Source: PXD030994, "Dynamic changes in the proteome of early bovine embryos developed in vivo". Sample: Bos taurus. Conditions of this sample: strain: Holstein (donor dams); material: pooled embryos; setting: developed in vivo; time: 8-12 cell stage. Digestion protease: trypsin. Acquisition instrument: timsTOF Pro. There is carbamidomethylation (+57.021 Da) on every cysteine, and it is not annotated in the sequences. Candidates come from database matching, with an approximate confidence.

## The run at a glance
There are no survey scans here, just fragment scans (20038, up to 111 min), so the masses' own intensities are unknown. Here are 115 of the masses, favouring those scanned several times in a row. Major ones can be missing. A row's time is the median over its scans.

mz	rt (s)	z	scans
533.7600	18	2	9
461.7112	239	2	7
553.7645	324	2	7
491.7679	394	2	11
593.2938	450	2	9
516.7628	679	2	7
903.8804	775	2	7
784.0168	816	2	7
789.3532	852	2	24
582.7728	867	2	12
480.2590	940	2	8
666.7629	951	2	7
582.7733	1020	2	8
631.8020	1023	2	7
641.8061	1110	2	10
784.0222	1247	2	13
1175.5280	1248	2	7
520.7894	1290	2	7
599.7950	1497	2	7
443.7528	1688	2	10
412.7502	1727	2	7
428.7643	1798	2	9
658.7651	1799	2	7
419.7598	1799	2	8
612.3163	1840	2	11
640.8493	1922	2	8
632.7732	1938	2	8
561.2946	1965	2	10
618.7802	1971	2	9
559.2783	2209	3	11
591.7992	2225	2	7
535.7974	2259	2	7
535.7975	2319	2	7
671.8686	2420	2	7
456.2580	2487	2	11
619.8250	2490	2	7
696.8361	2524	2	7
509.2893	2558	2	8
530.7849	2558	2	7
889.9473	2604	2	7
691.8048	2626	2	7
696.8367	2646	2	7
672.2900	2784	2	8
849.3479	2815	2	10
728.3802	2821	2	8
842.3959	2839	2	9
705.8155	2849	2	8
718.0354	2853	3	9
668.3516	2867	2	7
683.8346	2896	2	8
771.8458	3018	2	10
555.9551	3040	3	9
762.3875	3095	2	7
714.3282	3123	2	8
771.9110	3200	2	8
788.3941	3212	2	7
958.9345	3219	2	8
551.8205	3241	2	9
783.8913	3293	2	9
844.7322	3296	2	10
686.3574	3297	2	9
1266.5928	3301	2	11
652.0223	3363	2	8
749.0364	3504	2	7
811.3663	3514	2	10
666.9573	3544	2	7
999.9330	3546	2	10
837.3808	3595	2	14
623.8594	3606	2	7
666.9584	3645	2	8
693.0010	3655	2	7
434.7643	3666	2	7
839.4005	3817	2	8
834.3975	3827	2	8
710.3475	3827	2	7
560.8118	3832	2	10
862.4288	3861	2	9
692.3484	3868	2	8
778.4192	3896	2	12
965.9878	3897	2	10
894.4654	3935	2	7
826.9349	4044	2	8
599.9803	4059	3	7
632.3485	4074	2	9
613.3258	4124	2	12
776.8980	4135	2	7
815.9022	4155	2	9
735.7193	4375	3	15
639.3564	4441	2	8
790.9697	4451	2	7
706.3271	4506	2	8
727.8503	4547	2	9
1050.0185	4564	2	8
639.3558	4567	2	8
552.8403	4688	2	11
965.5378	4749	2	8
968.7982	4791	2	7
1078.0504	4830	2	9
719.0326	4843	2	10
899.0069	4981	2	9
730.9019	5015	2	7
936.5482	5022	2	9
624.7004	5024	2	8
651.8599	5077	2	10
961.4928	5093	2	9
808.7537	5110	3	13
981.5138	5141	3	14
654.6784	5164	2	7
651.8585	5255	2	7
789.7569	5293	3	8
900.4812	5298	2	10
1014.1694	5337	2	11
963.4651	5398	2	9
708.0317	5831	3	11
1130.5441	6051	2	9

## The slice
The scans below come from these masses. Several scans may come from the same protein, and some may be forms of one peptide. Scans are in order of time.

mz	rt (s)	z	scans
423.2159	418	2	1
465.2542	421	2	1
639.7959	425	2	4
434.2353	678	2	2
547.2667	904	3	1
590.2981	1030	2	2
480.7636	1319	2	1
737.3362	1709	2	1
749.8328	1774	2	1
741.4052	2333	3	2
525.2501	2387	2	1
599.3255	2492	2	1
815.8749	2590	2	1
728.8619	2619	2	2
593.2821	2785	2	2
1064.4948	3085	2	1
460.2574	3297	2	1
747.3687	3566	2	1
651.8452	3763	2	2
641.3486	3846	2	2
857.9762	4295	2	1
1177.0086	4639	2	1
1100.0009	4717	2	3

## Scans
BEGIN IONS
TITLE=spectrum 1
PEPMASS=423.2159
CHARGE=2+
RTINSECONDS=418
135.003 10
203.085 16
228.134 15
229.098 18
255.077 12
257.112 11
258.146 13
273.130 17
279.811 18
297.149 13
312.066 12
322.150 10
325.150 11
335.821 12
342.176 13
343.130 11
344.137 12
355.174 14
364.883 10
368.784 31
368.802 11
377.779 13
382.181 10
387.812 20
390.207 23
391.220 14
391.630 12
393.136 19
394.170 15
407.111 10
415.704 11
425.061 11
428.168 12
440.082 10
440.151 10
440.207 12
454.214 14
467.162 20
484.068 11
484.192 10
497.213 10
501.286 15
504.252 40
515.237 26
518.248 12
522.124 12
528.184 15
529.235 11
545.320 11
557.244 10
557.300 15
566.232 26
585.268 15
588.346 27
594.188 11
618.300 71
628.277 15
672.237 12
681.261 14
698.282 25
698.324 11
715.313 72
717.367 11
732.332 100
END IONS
Suggested sequence: LNNNWGK
ID confidence: 0.90
Protein: Galectin (LGALS3, A6QLZ0)
Annotated peaks: y3 at 390.207 | y4 at 504.252 | y5 at 618.300 | y6 at 732.332 | b2 at 228.134 | b3 at 342.176 | y6-17 at 715.313 | b3-17 at 325.150

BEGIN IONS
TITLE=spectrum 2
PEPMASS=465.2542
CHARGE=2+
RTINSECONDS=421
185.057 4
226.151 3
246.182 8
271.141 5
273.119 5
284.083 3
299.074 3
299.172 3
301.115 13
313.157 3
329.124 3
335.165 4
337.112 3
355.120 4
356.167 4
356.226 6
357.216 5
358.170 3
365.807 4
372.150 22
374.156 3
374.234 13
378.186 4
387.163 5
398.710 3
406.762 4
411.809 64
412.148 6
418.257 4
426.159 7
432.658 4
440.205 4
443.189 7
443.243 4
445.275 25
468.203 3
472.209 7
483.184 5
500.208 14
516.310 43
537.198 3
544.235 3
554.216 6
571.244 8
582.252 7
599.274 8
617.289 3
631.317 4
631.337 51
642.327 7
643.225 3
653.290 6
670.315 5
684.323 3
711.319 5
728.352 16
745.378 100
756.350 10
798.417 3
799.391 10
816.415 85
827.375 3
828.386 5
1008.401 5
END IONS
Suggested sequence: LANDAAQVK
ID confidence: 0.99
Protein: ATP binding cassette subfamily B member 1 (ABCB1, A0A3Q1MB23)
Annotated peaks: y2 at 246.182 | y3 at 374.234 | y4 at 445.275 | y5 at 516.310 | y6 at 631.337 | y7 at 745.378 | y8 at 816.415 | b3 at 299.172 | b7 at 684.323 | y3-18 at 356.226 | y3-17 at 357.216 | y7-17 at 728.352 | y8-18 at 798.417 | y8-17 at 799.391 | b5-17 at 468.203 | internal AAQ at 271.141 | internal AND at 301.115 | internal ANDA at 372.150

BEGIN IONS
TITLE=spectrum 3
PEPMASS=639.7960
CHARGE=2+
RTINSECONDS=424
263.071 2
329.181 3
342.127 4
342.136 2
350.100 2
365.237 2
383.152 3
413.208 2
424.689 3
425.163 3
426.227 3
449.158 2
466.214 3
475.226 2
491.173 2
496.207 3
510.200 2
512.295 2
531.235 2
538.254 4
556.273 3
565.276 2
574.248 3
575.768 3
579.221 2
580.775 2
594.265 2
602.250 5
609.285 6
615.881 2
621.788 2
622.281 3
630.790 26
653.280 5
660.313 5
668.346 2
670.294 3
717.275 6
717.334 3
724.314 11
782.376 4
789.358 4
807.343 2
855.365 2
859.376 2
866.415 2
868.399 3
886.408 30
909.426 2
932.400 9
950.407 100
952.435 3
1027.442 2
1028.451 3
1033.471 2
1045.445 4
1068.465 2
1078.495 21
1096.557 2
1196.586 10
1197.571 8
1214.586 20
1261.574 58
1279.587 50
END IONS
Suggested sequence: EAKPEDLM[Oxidation]DSK
ID confidence: 0.98
Protein: Vesicle-associated membrane protein-associated protein B (VAPB, A2VDZ9)
Annotated peaks: y4 at 496.207 | y5 at 609.285 | y6 at 724.314 | y8 at 950.407 | y9 at 1078.495 | b3 at 329.181 | b4 at 426.227 | b6 at 670.294 | b9 at 1045.445 | y6-64 at 660.313 | y7-64 at 789.358 | y8-64 at 886.408 | y8-18 at 932.400 | y9-17^2+ at 531.235 | b5-17 at 538.254 | b6-17 at 653.280 | b8-64 at 866.415 | b9-18 at 1027.442 | precursor-18^2+ at 630.790 | internal PED at 342.127 | internal M[Oxidation]DS at 350.100 | internal PEDLM[Oxidation]D at 717.275

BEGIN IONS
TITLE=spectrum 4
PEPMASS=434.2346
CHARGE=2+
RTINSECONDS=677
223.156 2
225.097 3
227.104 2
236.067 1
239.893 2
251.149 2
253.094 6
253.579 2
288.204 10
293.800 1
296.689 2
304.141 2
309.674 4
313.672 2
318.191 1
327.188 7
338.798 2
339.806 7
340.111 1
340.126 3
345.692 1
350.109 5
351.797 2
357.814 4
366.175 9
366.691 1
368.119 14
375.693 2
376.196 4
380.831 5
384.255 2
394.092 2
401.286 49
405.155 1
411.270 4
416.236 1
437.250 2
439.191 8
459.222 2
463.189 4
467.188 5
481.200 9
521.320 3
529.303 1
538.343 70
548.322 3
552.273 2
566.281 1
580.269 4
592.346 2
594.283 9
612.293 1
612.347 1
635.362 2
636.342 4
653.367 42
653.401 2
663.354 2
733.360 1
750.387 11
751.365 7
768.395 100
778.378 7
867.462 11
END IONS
Suggested sequence: VDDHIIR
ID confidence: 0.99
Protein: Semaphorin 3A (SEMA3A, A0A3Q1MQE8)
Annotated peaks: y2 at 288.204 | y3 at 401.286 | y4 at 538.343 | y5 at 653.367 | y5^2+ at 327.188 | y6 at 768.395 | b4 at 467.188 | b5 at 580.269 | y3-17 at 384.255 | y4-17 at 521.320 | y5-18 at 635.362 | y5-17 at 636.342 | y6-18 at 750.387 | y6-17 at 751.365 | y6-18^2+ at 375.693 | a4 at 439.191 | a5 at 552.273 | precursor at 867.462 | internal HI-28 at 223.156 | internal DH-28 at 225.097 | internal HI at 251.149 | internal DH at 253.094 | internal DHI at 366.175 | internal DDH at 368.119 | internal DDHI at 481.200

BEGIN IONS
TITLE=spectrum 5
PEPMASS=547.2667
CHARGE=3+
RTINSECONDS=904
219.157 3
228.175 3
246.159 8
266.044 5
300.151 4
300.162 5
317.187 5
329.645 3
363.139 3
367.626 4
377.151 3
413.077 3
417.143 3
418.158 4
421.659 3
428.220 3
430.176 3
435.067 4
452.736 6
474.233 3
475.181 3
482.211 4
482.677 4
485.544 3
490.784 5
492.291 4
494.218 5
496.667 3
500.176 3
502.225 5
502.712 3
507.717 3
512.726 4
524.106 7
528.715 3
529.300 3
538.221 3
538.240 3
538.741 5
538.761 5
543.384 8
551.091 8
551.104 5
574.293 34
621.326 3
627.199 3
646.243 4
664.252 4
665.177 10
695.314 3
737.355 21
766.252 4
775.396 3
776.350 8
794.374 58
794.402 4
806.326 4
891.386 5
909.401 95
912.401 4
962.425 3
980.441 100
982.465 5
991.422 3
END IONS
Suggested sequence: no confident match

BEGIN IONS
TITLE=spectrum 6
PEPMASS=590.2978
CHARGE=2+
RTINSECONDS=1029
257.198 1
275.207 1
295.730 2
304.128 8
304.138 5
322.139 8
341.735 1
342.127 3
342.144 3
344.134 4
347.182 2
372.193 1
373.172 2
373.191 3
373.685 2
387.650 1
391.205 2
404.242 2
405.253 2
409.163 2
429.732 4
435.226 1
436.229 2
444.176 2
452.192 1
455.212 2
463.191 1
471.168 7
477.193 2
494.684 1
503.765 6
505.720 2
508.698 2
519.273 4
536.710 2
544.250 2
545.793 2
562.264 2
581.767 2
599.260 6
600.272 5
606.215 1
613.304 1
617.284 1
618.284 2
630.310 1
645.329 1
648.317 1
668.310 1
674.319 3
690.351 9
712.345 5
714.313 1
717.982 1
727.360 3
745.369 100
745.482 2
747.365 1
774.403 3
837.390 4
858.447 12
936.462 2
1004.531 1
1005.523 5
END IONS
Suggested sequence: SSFLPEDEKK
ID confidence: 0.99
Protein: Adenosine deaminase (ADA, P56658)
Annotated peaks: y2 at 275.207 | y4 at 519.273 | y5 at 648.317 | y6 at 745.369 | y6^2+ at 373.191 | y7 at 858.447 | y7^2+ at 429.732 | y8 at 1005.523 | b3 at 322.139 | b4 at 435.226 | y2-18 at 257.198 | y5-18 at 630.310 | y6-18 at 727.360 | b3-18 at 304.128 | internal PED at 342.127 | internal DEK at 373.172 | internal LPED at 455.212 | internal PEDE at 471.168

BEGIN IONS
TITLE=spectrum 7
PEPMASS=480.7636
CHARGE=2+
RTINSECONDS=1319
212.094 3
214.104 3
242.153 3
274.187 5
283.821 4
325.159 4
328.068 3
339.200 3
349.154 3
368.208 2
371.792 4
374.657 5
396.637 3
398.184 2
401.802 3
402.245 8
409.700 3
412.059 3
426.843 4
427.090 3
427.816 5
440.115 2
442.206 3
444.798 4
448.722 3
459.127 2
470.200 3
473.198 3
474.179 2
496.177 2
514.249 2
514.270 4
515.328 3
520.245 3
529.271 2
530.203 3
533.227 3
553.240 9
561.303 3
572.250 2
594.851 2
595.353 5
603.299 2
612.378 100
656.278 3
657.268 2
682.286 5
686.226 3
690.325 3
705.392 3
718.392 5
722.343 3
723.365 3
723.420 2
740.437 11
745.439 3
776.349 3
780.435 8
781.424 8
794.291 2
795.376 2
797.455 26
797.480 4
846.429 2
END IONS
Suggested sequence: YGQPIQVR
ID confidence: 0.99
Protein: Heat shock 70 kDa protein 4L (HSPA4L, A0A3Q1M7L5)
Annotated peaks: y2 at 274.187 | y3 at 402.245 | y4 at 515.328 | y5 at 612.378 | y6 at 740.437 | y7 at 797.455 | b3 at 349.154 | y5-17 at 595.353 | y6-17 at 723.420 | y7-17 at 780.435 | internal QPI at 339.200

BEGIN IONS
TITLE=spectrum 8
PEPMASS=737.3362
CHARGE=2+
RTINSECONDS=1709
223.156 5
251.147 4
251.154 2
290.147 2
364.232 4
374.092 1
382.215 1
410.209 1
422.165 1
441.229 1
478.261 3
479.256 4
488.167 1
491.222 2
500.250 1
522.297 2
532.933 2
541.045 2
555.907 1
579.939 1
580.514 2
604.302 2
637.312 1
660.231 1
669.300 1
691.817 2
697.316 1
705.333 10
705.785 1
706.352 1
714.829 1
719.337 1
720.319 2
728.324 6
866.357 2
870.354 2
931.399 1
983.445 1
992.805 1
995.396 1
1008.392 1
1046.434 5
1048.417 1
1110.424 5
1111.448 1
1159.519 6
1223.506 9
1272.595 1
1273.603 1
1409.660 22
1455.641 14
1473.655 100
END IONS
Suggested sequence: HLIDEM[Oxidation]DLNSDR
ID confidence: 0.99
Protein: Reticulocalbin-2 (RCN2, Q0VCQ9)
Annotated peaks: y2 at 290.147 | y4 at 491.222 | y5 at 604.302 | y6 at 719.337 | y7 at 866.357 | y8 at 995.396 | y9 at 1110.424 | y10 at 1223.506 | b2 at 251.147 | b3 at 364.232 | b4 at 479.256 | b7 at 870.354 | b8 at 983.445 | y8-64 at 931.399 | y9-64 at 1046.434 | y11-64 at 1272.595 | a2 at 223.156 | precursor-64^2+ at 705.333 | precursor-18^2+ at 728.324 | precursor at 1473.655 | y11-64 13C at 1273.603

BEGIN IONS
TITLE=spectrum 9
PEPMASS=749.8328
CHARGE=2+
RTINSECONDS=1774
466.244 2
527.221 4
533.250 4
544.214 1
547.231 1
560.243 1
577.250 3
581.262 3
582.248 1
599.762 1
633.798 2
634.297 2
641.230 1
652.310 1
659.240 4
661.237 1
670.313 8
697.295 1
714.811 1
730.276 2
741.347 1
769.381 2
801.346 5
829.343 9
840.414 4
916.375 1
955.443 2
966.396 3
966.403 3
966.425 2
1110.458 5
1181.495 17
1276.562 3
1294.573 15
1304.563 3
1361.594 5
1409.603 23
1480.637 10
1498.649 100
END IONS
Suggested sequence: HGGYEDAVHSGALDA
ID confidence: 0.99
Protein: T-complex protein 1 subunit alpha (TCP1, Q32L40)
Annotated peaks: y6 at 533.250 | y7 at 670.313 | y8 at 769.381 | y9 at 840.414 | y10 at 955.443 | y13 at 1304.563 | y14 at 1361.594 | b5 at 544.214 | b6 at 659.240 | b7 at 730.276 | b8 at 829.343 | b9 at 966.403 | b10^2+ at 527.221 | b11 at 1110.458 | b12 at 1181.495 | b13 at 1294.573 | b14 at 1409.603 | y7-18 at 652.310 | b6-18 at 641.230 | b12-18^2+ at 582.248 | b13-18 at 1276.562 | a8 at 801.346 | precursor at 1498.649

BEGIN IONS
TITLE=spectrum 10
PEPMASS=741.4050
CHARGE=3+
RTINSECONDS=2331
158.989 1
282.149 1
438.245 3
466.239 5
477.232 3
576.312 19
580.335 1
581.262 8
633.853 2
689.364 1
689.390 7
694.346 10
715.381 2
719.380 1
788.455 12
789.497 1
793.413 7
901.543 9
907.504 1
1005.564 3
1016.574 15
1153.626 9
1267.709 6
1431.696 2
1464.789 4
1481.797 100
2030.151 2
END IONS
Suggested sequence: no confident match

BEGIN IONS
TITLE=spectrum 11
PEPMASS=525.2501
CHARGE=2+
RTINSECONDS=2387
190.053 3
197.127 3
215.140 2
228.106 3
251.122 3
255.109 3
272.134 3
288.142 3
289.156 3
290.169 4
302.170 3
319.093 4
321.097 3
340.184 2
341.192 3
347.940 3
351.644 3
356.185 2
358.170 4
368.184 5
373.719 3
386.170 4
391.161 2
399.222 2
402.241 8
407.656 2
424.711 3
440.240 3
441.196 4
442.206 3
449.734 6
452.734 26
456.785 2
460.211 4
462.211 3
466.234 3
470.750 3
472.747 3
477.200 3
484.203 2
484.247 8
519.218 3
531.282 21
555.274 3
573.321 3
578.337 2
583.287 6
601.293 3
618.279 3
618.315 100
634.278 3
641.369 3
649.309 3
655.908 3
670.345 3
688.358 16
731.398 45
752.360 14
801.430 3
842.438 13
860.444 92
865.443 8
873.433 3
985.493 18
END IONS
Suggested sequence: [Acetyl]-M[Oxidation]ELSAVGER
ID confidence: 0.98
Protein: Chromobox 6 (CBX6, A0A3Q1MVW9)
Annotated peaks: y5 at 531.282 | y6 at 618.315 | y7 at 731.398 | y8 at 860.444 | b1 at 190.053 | b2 at 319.093 | b4 at 519.218 | y6-17 at 601.293 | y8-18 at 842.438

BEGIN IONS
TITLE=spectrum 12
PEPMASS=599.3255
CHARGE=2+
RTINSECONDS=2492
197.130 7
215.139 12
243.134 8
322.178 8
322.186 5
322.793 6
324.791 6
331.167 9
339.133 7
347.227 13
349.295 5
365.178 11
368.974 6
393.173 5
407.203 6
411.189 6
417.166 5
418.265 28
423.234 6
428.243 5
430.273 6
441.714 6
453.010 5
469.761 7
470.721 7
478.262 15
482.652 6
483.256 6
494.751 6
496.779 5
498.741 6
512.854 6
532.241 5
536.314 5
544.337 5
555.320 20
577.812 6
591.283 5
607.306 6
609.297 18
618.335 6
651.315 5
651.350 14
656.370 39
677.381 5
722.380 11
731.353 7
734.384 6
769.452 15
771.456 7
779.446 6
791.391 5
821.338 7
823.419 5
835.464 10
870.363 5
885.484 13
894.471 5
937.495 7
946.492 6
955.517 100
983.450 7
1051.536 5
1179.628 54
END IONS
Suggested sequence: EIADITHALSK
ID confidence: 0.99
Protein: Rab3 GTPase-activating protein catalytic subunit (RAB3GAP1, A0A3Q1MFP2)
Annotated peaks: y3 at 347.227 | y4 at 418.265 | y5 at 555.320 | y6 at 656.370 | y7 at 769.452 | y9 at 955.517 | y9^2+ at 478.262 | b2 at 243.134 | b10 at 1051.536 | b4-18 at 411.189 | b9-18 at 946.492 | a2 at 215.139 | internal HAL at 322.186 | internal ITHA at 423.234

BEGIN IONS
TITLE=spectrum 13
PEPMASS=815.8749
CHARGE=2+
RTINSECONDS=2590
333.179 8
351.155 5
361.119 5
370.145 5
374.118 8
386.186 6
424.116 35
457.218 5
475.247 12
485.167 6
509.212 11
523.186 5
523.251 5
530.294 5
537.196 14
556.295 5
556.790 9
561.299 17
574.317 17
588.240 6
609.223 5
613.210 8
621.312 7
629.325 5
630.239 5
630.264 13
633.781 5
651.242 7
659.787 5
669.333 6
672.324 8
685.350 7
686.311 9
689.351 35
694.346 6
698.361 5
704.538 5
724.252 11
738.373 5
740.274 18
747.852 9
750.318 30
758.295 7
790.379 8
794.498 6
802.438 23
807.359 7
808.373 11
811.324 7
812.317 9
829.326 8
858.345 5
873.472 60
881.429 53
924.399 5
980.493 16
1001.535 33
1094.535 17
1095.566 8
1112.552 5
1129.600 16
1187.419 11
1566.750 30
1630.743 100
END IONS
Suggested sequence: MEM[Dioxidation]INVSGYVAQEK
ID confidence: 0.20
Other possibilities: M[Dioxidation]EMINVSGYVAQEK, 0.15
The fragments leave the site open.
Protein: Lon protease homolog, mitochondrial (LONP1, Q59HJ6), if the peptide is right
Annotated peaks under the best match: y4 at 475.247 | y5 at 574.317 | y8 at 881.429 | y9 at 980.493 | y10 at 1094.535 | b3 at 424.116 | b4 at 537.196 | b5 at 651.242 | b6 at 750.318 | y5-18 at 556.295 | precursor-17^2+ at 807.359

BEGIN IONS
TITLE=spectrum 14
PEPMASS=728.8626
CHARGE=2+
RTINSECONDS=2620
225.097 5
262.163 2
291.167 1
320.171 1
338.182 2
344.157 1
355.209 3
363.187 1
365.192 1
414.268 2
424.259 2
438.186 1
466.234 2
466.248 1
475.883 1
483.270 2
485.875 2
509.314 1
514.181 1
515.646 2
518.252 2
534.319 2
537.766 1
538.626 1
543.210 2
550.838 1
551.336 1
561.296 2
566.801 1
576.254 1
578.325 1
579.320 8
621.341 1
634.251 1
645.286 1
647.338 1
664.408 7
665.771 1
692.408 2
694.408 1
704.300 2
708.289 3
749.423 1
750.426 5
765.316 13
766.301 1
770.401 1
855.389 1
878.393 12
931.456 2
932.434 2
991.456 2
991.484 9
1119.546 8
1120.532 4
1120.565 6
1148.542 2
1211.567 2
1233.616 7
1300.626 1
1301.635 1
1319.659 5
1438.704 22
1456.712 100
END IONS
Suggested sequence: HSIQLLGMSEDAR
ID confidence: 0.99
Protein: NLR family pyrin domain containing 14 (NLRP14, A0A3Q1LRH3)
Annotated peaks: y6 at 708.289 | y7 at 765.316 | y8 at 878.393 | y9 at 991.484 | y10 at 1119.546 | y12 at 1319.659 | b2 at 225.097 | b3 at 338.182 | b4 at 466.234 | b5 at 579.320 | b6 at 692.408 | b7 at 749.423 | b11 at 1211.567 | y3-17 at 344.157 | y12-18 at 1301.635 | b3-18 at 320.171 | a6 at 664.408 | precursor at 1456.712

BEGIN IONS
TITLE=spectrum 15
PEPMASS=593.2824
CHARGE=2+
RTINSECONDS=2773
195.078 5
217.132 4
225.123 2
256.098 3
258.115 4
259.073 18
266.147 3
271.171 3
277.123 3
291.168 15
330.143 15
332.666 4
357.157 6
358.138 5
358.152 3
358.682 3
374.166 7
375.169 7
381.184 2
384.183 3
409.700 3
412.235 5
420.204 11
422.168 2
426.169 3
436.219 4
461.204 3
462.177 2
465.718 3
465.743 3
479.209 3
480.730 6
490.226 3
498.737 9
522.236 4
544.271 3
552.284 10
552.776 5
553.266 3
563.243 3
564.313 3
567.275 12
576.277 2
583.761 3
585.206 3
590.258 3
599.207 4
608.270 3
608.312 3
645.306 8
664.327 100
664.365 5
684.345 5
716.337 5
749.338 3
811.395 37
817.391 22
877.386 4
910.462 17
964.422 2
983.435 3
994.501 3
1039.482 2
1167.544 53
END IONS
Suggested sequence: QM[Oxidation]VFPFESGK
ID confidence: 0.99
Protein: Galectin (LGALS3, A6QLZ0)
Annotated peaks: y3 at 291.168 | y4 at 420.204 | y5 at 567.275 | y6 at 664.327 | y6^2+ at 332.666 | y7 at 811.395 | y8 at 910.462 | b3 at 375.169 | b4 at 522.236 | y9-18 at 1039.482 | b2-17 at 259.073 | b3-18 at 357.157 | b3-17 at 358.138 | b7-18 at 877.386 | b8-18 at 964.422 | internal PFES at 461.204

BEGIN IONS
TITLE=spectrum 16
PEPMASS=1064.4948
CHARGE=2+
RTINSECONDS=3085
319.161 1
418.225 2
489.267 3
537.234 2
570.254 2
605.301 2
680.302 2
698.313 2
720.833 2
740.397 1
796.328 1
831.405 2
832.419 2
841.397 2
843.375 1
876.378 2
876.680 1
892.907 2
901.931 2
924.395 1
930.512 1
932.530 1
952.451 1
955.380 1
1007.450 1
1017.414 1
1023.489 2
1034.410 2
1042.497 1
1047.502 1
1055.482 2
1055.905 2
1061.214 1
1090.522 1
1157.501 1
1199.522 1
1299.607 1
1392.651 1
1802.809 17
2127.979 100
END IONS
Suggested sequence: EPVPM[Oxidation]QDQEQVLNDAVDGK
ID confidence: 0.90
Protein: Ras GTPase-activating protein 1 (RASA1, P09851)
Annotated peaks: y3 at 319.161 | y4 at 418.225 | y5 at 489.267 | y8 at 831.405 | y16 at 1802.809 | y16^2+ at 901.931 | b5 at 570.254 | b6 at 698.313 | y16-18^2+ at 892.907 | b6-18 at 680.302 | b7-17 at 796.328 | b12-18 at 1392.651 | precursor-18^2+ at 1055.482 | precursor at 2127.979

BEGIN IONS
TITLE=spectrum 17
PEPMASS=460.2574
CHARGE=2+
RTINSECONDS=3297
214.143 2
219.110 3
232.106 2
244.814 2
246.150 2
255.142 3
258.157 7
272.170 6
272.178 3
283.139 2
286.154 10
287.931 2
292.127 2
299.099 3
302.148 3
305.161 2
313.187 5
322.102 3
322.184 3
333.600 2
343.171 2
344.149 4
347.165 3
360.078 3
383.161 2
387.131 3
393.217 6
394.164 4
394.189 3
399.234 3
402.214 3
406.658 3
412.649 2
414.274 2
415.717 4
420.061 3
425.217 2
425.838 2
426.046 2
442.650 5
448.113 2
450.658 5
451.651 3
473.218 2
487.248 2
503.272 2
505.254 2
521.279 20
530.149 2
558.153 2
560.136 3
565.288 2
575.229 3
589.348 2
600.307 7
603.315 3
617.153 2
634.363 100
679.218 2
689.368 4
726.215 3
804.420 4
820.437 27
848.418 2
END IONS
Suggested sequence: VWLQAFR
ID confidence: 0.99
Protein: Lysosome-associated membrane glycoprotein 1 (LAMP1, Q05204)
Annotated peaks: y2 at 322.184 | y3 at 393.217 | y4 at 521.279 | y5 at 634.363 | y6 at 820.437 | b2 at 286.154 | b3 at 399.234 | y2-17 at 305.161 | y6-17^2+ at 402.214 | a2 at 258.157 | internal AF at 219.110 | internal QAF at 347.165

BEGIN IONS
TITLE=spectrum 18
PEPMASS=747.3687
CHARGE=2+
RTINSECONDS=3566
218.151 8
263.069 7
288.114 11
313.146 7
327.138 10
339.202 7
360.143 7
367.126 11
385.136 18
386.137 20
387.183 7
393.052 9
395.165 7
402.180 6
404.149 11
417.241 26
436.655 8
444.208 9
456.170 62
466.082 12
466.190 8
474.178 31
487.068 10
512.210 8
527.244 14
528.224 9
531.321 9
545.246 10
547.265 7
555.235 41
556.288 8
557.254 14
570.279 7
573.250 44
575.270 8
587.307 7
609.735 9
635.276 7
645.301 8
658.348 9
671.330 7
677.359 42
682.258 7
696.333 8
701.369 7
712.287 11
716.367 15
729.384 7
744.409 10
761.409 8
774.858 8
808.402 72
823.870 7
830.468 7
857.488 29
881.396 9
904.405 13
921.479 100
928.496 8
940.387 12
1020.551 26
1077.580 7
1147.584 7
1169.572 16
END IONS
Suggested sequence: EGTDAVIMM[Oxidation]LQAAK
ID confidence: 0.98
Protein: Isoleucine--tRNA ligase, mitochondrial (IARS2, G3MWG4)
Annotated peaks: y2 at 218.151 | y4 at 417.241 | y6 at 677.359 | y7 at 808.402 | y8 at 921.479 | y9 at 1020.551 | b3 at 288.114 | b5 at 474.178 | b6 at 573.250 | y8-64 at 857.488 | b4-18 at 385.136 | b5-18 at 456.170 | b6-18 at 555.235 | internal TDAV at 387.183

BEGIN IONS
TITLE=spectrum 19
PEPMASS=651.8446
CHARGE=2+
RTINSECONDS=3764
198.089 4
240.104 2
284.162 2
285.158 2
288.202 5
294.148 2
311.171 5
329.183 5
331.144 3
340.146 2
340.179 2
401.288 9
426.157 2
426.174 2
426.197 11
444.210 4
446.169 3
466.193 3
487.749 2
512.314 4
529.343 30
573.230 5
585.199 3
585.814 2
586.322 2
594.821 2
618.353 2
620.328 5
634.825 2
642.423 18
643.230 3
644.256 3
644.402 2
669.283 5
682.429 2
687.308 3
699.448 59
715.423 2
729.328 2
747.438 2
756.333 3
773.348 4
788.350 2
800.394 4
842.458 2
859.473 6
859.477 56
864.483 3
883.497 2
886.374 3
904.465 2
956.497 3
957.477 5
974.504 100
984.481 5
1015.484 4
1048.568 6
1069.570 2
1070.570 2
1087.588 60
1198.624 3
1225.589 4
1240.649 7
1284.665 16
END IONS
Suggested sequence: NTLDCGLQILR
ID confidence: 0.99
Protein: Tricarboxylate transport protein, mitochondrial (SLC25A1, P79110)
Annotated peaks: y2 at 288.202 | y3 at 401.288 | y4 at 529.343 | y5 at 642.423 | y6 at 699.448 | y7 at 859.477 | y8 at 974.504 | y9 at 1087.588 | y10^2+ at 594.821 | b3 at 329.183 | b4 at 444.210 | b9 at 1015.484 | y4-17 at 512.314 | y7-17 at 842.458 | y8-18 at 956.497 | y8-17 at 957.477 | y9-18 at 1069.570 | y9-17 at 1070.570 | y10-18^2+ at 585.814 | b2-18 at 198.089 | b3-18 at 311.171 | b4-18 at 426.197 | b7-18 at 756.333 | internal CGL at 331.144 | internal LDCG at 446.169

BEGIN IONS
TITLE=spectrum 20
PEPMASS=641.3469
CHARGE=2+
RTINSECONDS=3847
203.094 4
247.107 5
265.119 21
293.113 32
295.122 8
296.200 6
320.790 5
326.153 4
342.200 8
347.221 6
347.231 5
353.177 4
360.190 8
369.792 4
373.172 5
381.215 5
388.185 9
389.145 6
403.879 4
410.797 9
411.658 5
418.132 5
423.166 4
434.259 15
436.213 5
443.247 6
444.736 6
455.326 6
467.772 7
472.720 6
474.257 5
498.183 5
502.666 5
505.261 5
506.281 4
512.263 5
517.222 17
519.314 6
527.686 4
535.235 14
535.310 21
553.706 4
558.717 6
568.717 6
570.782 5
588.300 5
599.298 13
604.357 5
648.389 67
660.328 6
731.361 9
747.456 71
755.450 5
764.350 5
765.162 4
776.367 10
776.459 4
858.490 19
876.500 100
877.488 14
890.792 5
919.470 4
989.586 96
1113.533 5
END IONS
Suggested sequence: EYIEVITSSIK
ID confidence: 0.99
Protein: Protein BRICK1 (BRK1, A8YXX8)
Annotated peaks: y3 at 347.231 | y4 at 434.259 | y5 at 535.310 | y6 at 648.389 | y7 at 747.456 | y8 at 876.500 | y9 at 989.586 | b2 at 293.113 | b4 at 535.235 | y8-18 at 858.490 | b3-18 at 388.185 | b4-18 at 517.222 | a2 at 265.119 | internal IEV at 342.200 | internal EVIT at 443.247 | internal YIEV at 505.261

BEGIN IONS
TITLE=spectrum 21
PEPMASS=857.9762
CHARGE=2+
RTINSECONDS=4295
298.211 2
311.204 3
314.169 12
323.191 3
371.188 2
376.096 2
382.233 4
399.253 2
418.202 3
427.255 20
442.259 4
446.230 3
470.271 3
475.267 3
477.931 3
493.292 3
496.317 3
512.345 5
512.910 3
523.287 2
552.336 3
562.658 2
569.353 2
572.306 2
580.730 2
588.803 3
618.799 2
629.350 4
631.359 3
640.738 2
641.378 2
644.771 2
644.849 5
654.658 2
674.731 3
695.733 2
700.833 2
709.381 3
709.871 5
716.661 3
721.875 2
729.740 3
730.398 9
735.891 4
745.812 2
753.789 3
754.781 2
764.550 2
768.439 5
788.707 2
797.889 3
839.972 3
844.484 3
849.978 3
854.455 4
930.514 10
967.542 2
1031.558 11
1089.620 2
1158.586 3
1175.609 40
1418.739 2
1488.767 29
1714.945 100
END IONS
Suggested sequence: LIAELGSTSITHLGFR
ID confidence: 0.99
Protein: Protein FAM3C (FAM3C, A5PKI3)
Annotated peaks: y5 at 629.350 | y6 at 730.398 | y8 at 930.514 | y9 at 1031.558 | y11 at 1175.609 | y12^2+ at 644.849 | y13^2+ at 709.381 | y14 at 1488.767 | b3 at 298.211 | b4 at 427.255 | y4-17 at 475.267 | y11-17 at 1158.586 | y14-18^2+ at 735.891 | b9-18 at 854.455 | b10-18 at 967.542 | precursor at 1714.945 | internal IAE at 314.169

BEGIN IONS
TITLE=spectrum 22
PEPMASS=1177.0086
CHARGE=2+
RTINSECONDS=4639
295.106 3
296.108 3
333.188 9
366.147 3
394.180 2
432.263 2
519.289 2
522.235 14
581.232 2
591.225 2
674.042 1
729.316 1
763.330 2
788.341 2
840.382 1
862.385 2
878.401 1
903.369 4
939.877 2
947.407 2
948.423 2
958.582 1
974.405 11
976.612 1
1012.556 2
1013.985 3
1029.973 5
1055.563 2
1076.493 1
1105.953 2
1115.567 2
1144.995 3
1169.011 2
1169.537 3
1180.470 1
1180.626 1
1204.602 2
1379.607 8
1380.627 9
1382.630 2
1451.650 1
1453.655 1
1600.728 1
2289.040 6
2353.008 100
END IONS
Suggested sequence: FM[Oxidation]VQSM[Oxidation]FAPTDTSDMEAVWK
ID confidence: 0.90
Protein: Vesicle-associated membrane protein-associated protein B (VAPB, A2VDZ9)
Annotated peaks: y2 at 333.188 | y3 at 432.263 | y7 at 878.401 | y12 at 1379.607 | y18^2+ at 1029.973 | b2 at 295.106 | b3 at 394.180 | b4 at 522.235 | b7 at 903.369 | b8 at 974.405 | y8-18 at 947.407 | y8-17 at 948.423 | precursor at 2353.008 | internal M[Oxidation]FA at 366.147

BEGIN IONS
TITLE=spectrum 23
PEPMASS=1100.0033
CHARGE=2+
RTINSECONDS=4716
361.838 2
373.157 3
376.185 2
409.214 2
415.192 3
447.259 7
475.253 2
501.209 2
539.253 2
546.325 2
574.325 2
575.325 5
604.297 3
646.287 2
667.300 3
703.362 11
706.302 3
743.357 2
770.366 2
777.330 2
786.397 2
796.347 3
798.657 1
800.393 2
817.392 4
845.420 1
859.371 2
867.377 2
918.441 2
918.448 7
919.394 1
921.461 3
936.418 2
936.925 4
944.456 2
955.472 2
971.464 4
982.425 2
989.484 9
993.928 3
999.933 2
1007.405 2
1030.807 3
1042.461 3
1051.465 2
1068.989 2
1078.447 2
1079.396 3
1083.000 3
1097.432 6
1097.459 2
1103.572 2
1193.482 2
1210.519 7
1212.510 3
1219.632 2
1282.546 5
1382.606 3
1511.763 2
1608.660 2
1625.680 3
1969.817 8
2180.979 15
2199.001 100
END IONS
Suggested sequence: VIDFVENTALDDAEEESFR
ID confidence: 0.99
Protein: Reticulocalbin-2 (RCN2, Q0VCQ9)
Annotated peaks: y3 at 409.214 | y5 at 667.300 | y6 at 796.347 | y7 at 867.377 | y8 at 982.425 | y9 at 1097.432 | y10 at 1210.519 | y12 at 1382.606 | y14 at 1625.680 | y16^2+ at 936.418 | y17^2+ at 993.928 | b4 at 475.253 | b5 at 574.325 | b6 at 703.362 | b8 at 918.448 | b9 at 989.484 | y10-17 at 1193.482 | y14-17 at 1608.660 | y17-17 at 1969.817 | b7-17 at 800.393 | a4 at 447.259 | a5 at 546.325 | precursor at 2199.001 | internal IDF at 376.185 | y16^2+ 13C at 936.925

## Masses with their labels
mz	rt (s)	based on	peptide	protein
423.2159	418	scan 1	LNNNWGK	LGALS3
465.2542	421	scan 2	LANDAAQVK	ABCB1
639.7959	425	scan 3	EAKPEDLM[Oxidation]DSK	VAPB
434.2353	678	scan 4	VDDHIIR	SEMA3A
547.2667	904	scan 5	unknown	-
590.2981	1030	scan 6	SSFLPEDEKK	ADA
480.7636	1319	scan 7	YGQPIQVR	HSPA4L
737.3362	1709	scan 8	HLIDEM[Oxidation]DLNSDR	RCN2
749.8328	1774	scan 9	HGGYEDAVHSGALDA	TCP1
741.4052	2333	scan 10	unknown	-
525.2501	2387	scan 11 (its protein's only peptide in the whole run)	[Acetyl]-M[Oxidation]ELSAVGER	CBX6 (rests on one peptide)
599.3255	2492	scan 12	EIADITHALSK	RAB3GAP1
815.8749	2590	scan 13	MEM[Dioxidation]INVSGYVAQEK (only a guess)	LONP1, if the peptide is right
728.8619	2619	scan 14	HSIQLLGMSEDAR	NLRP14
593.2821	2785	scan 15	QM[Oxidation]VFPFESGK	LGALS3
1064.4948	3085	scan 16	EPVPM[Oxidation]QDQEQVLNDAVDGK	RASA1
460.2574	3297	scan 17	VWLQAFR	LAMP1
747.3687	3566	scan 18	EGTDAVIMM[Oxidation]LQAAK	IARS2
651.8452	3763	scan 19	NTLDCGLQILR	SLC25A1
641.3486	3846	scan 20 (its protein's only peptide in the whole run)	EYIEVITSSIK	BRK1 (rests on one peptide)
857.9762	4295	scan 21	LIAELGSTSITHLGFR	FAM3C
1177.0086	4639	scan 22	FM[Oxidation]VQSM[Oxidation]FAPTDTSDMEAVWK	VAPB
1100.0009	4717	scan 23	VIDFVENTALDDAEEESFR	RCN2

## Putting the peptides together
- Scans 1 and 15: 2 peptides of Galectin (LGALS3, A6QLZ0). These scans cover residues 192-198 and 202-211 of its 265 residues.
- Scans 3 and 22: 2 peptides of Vesicle-associated membrane protein-associated protein B (VAPB, A2VDZ9). These scans cover residues 88-118 of its 243 residues.
- Scans 8 and 23: 2 peptides of Reticulocalbin-2 (RCN2, Q0VCQ9). These scans cover residues 130-148 and 270-281 of its 317 residues.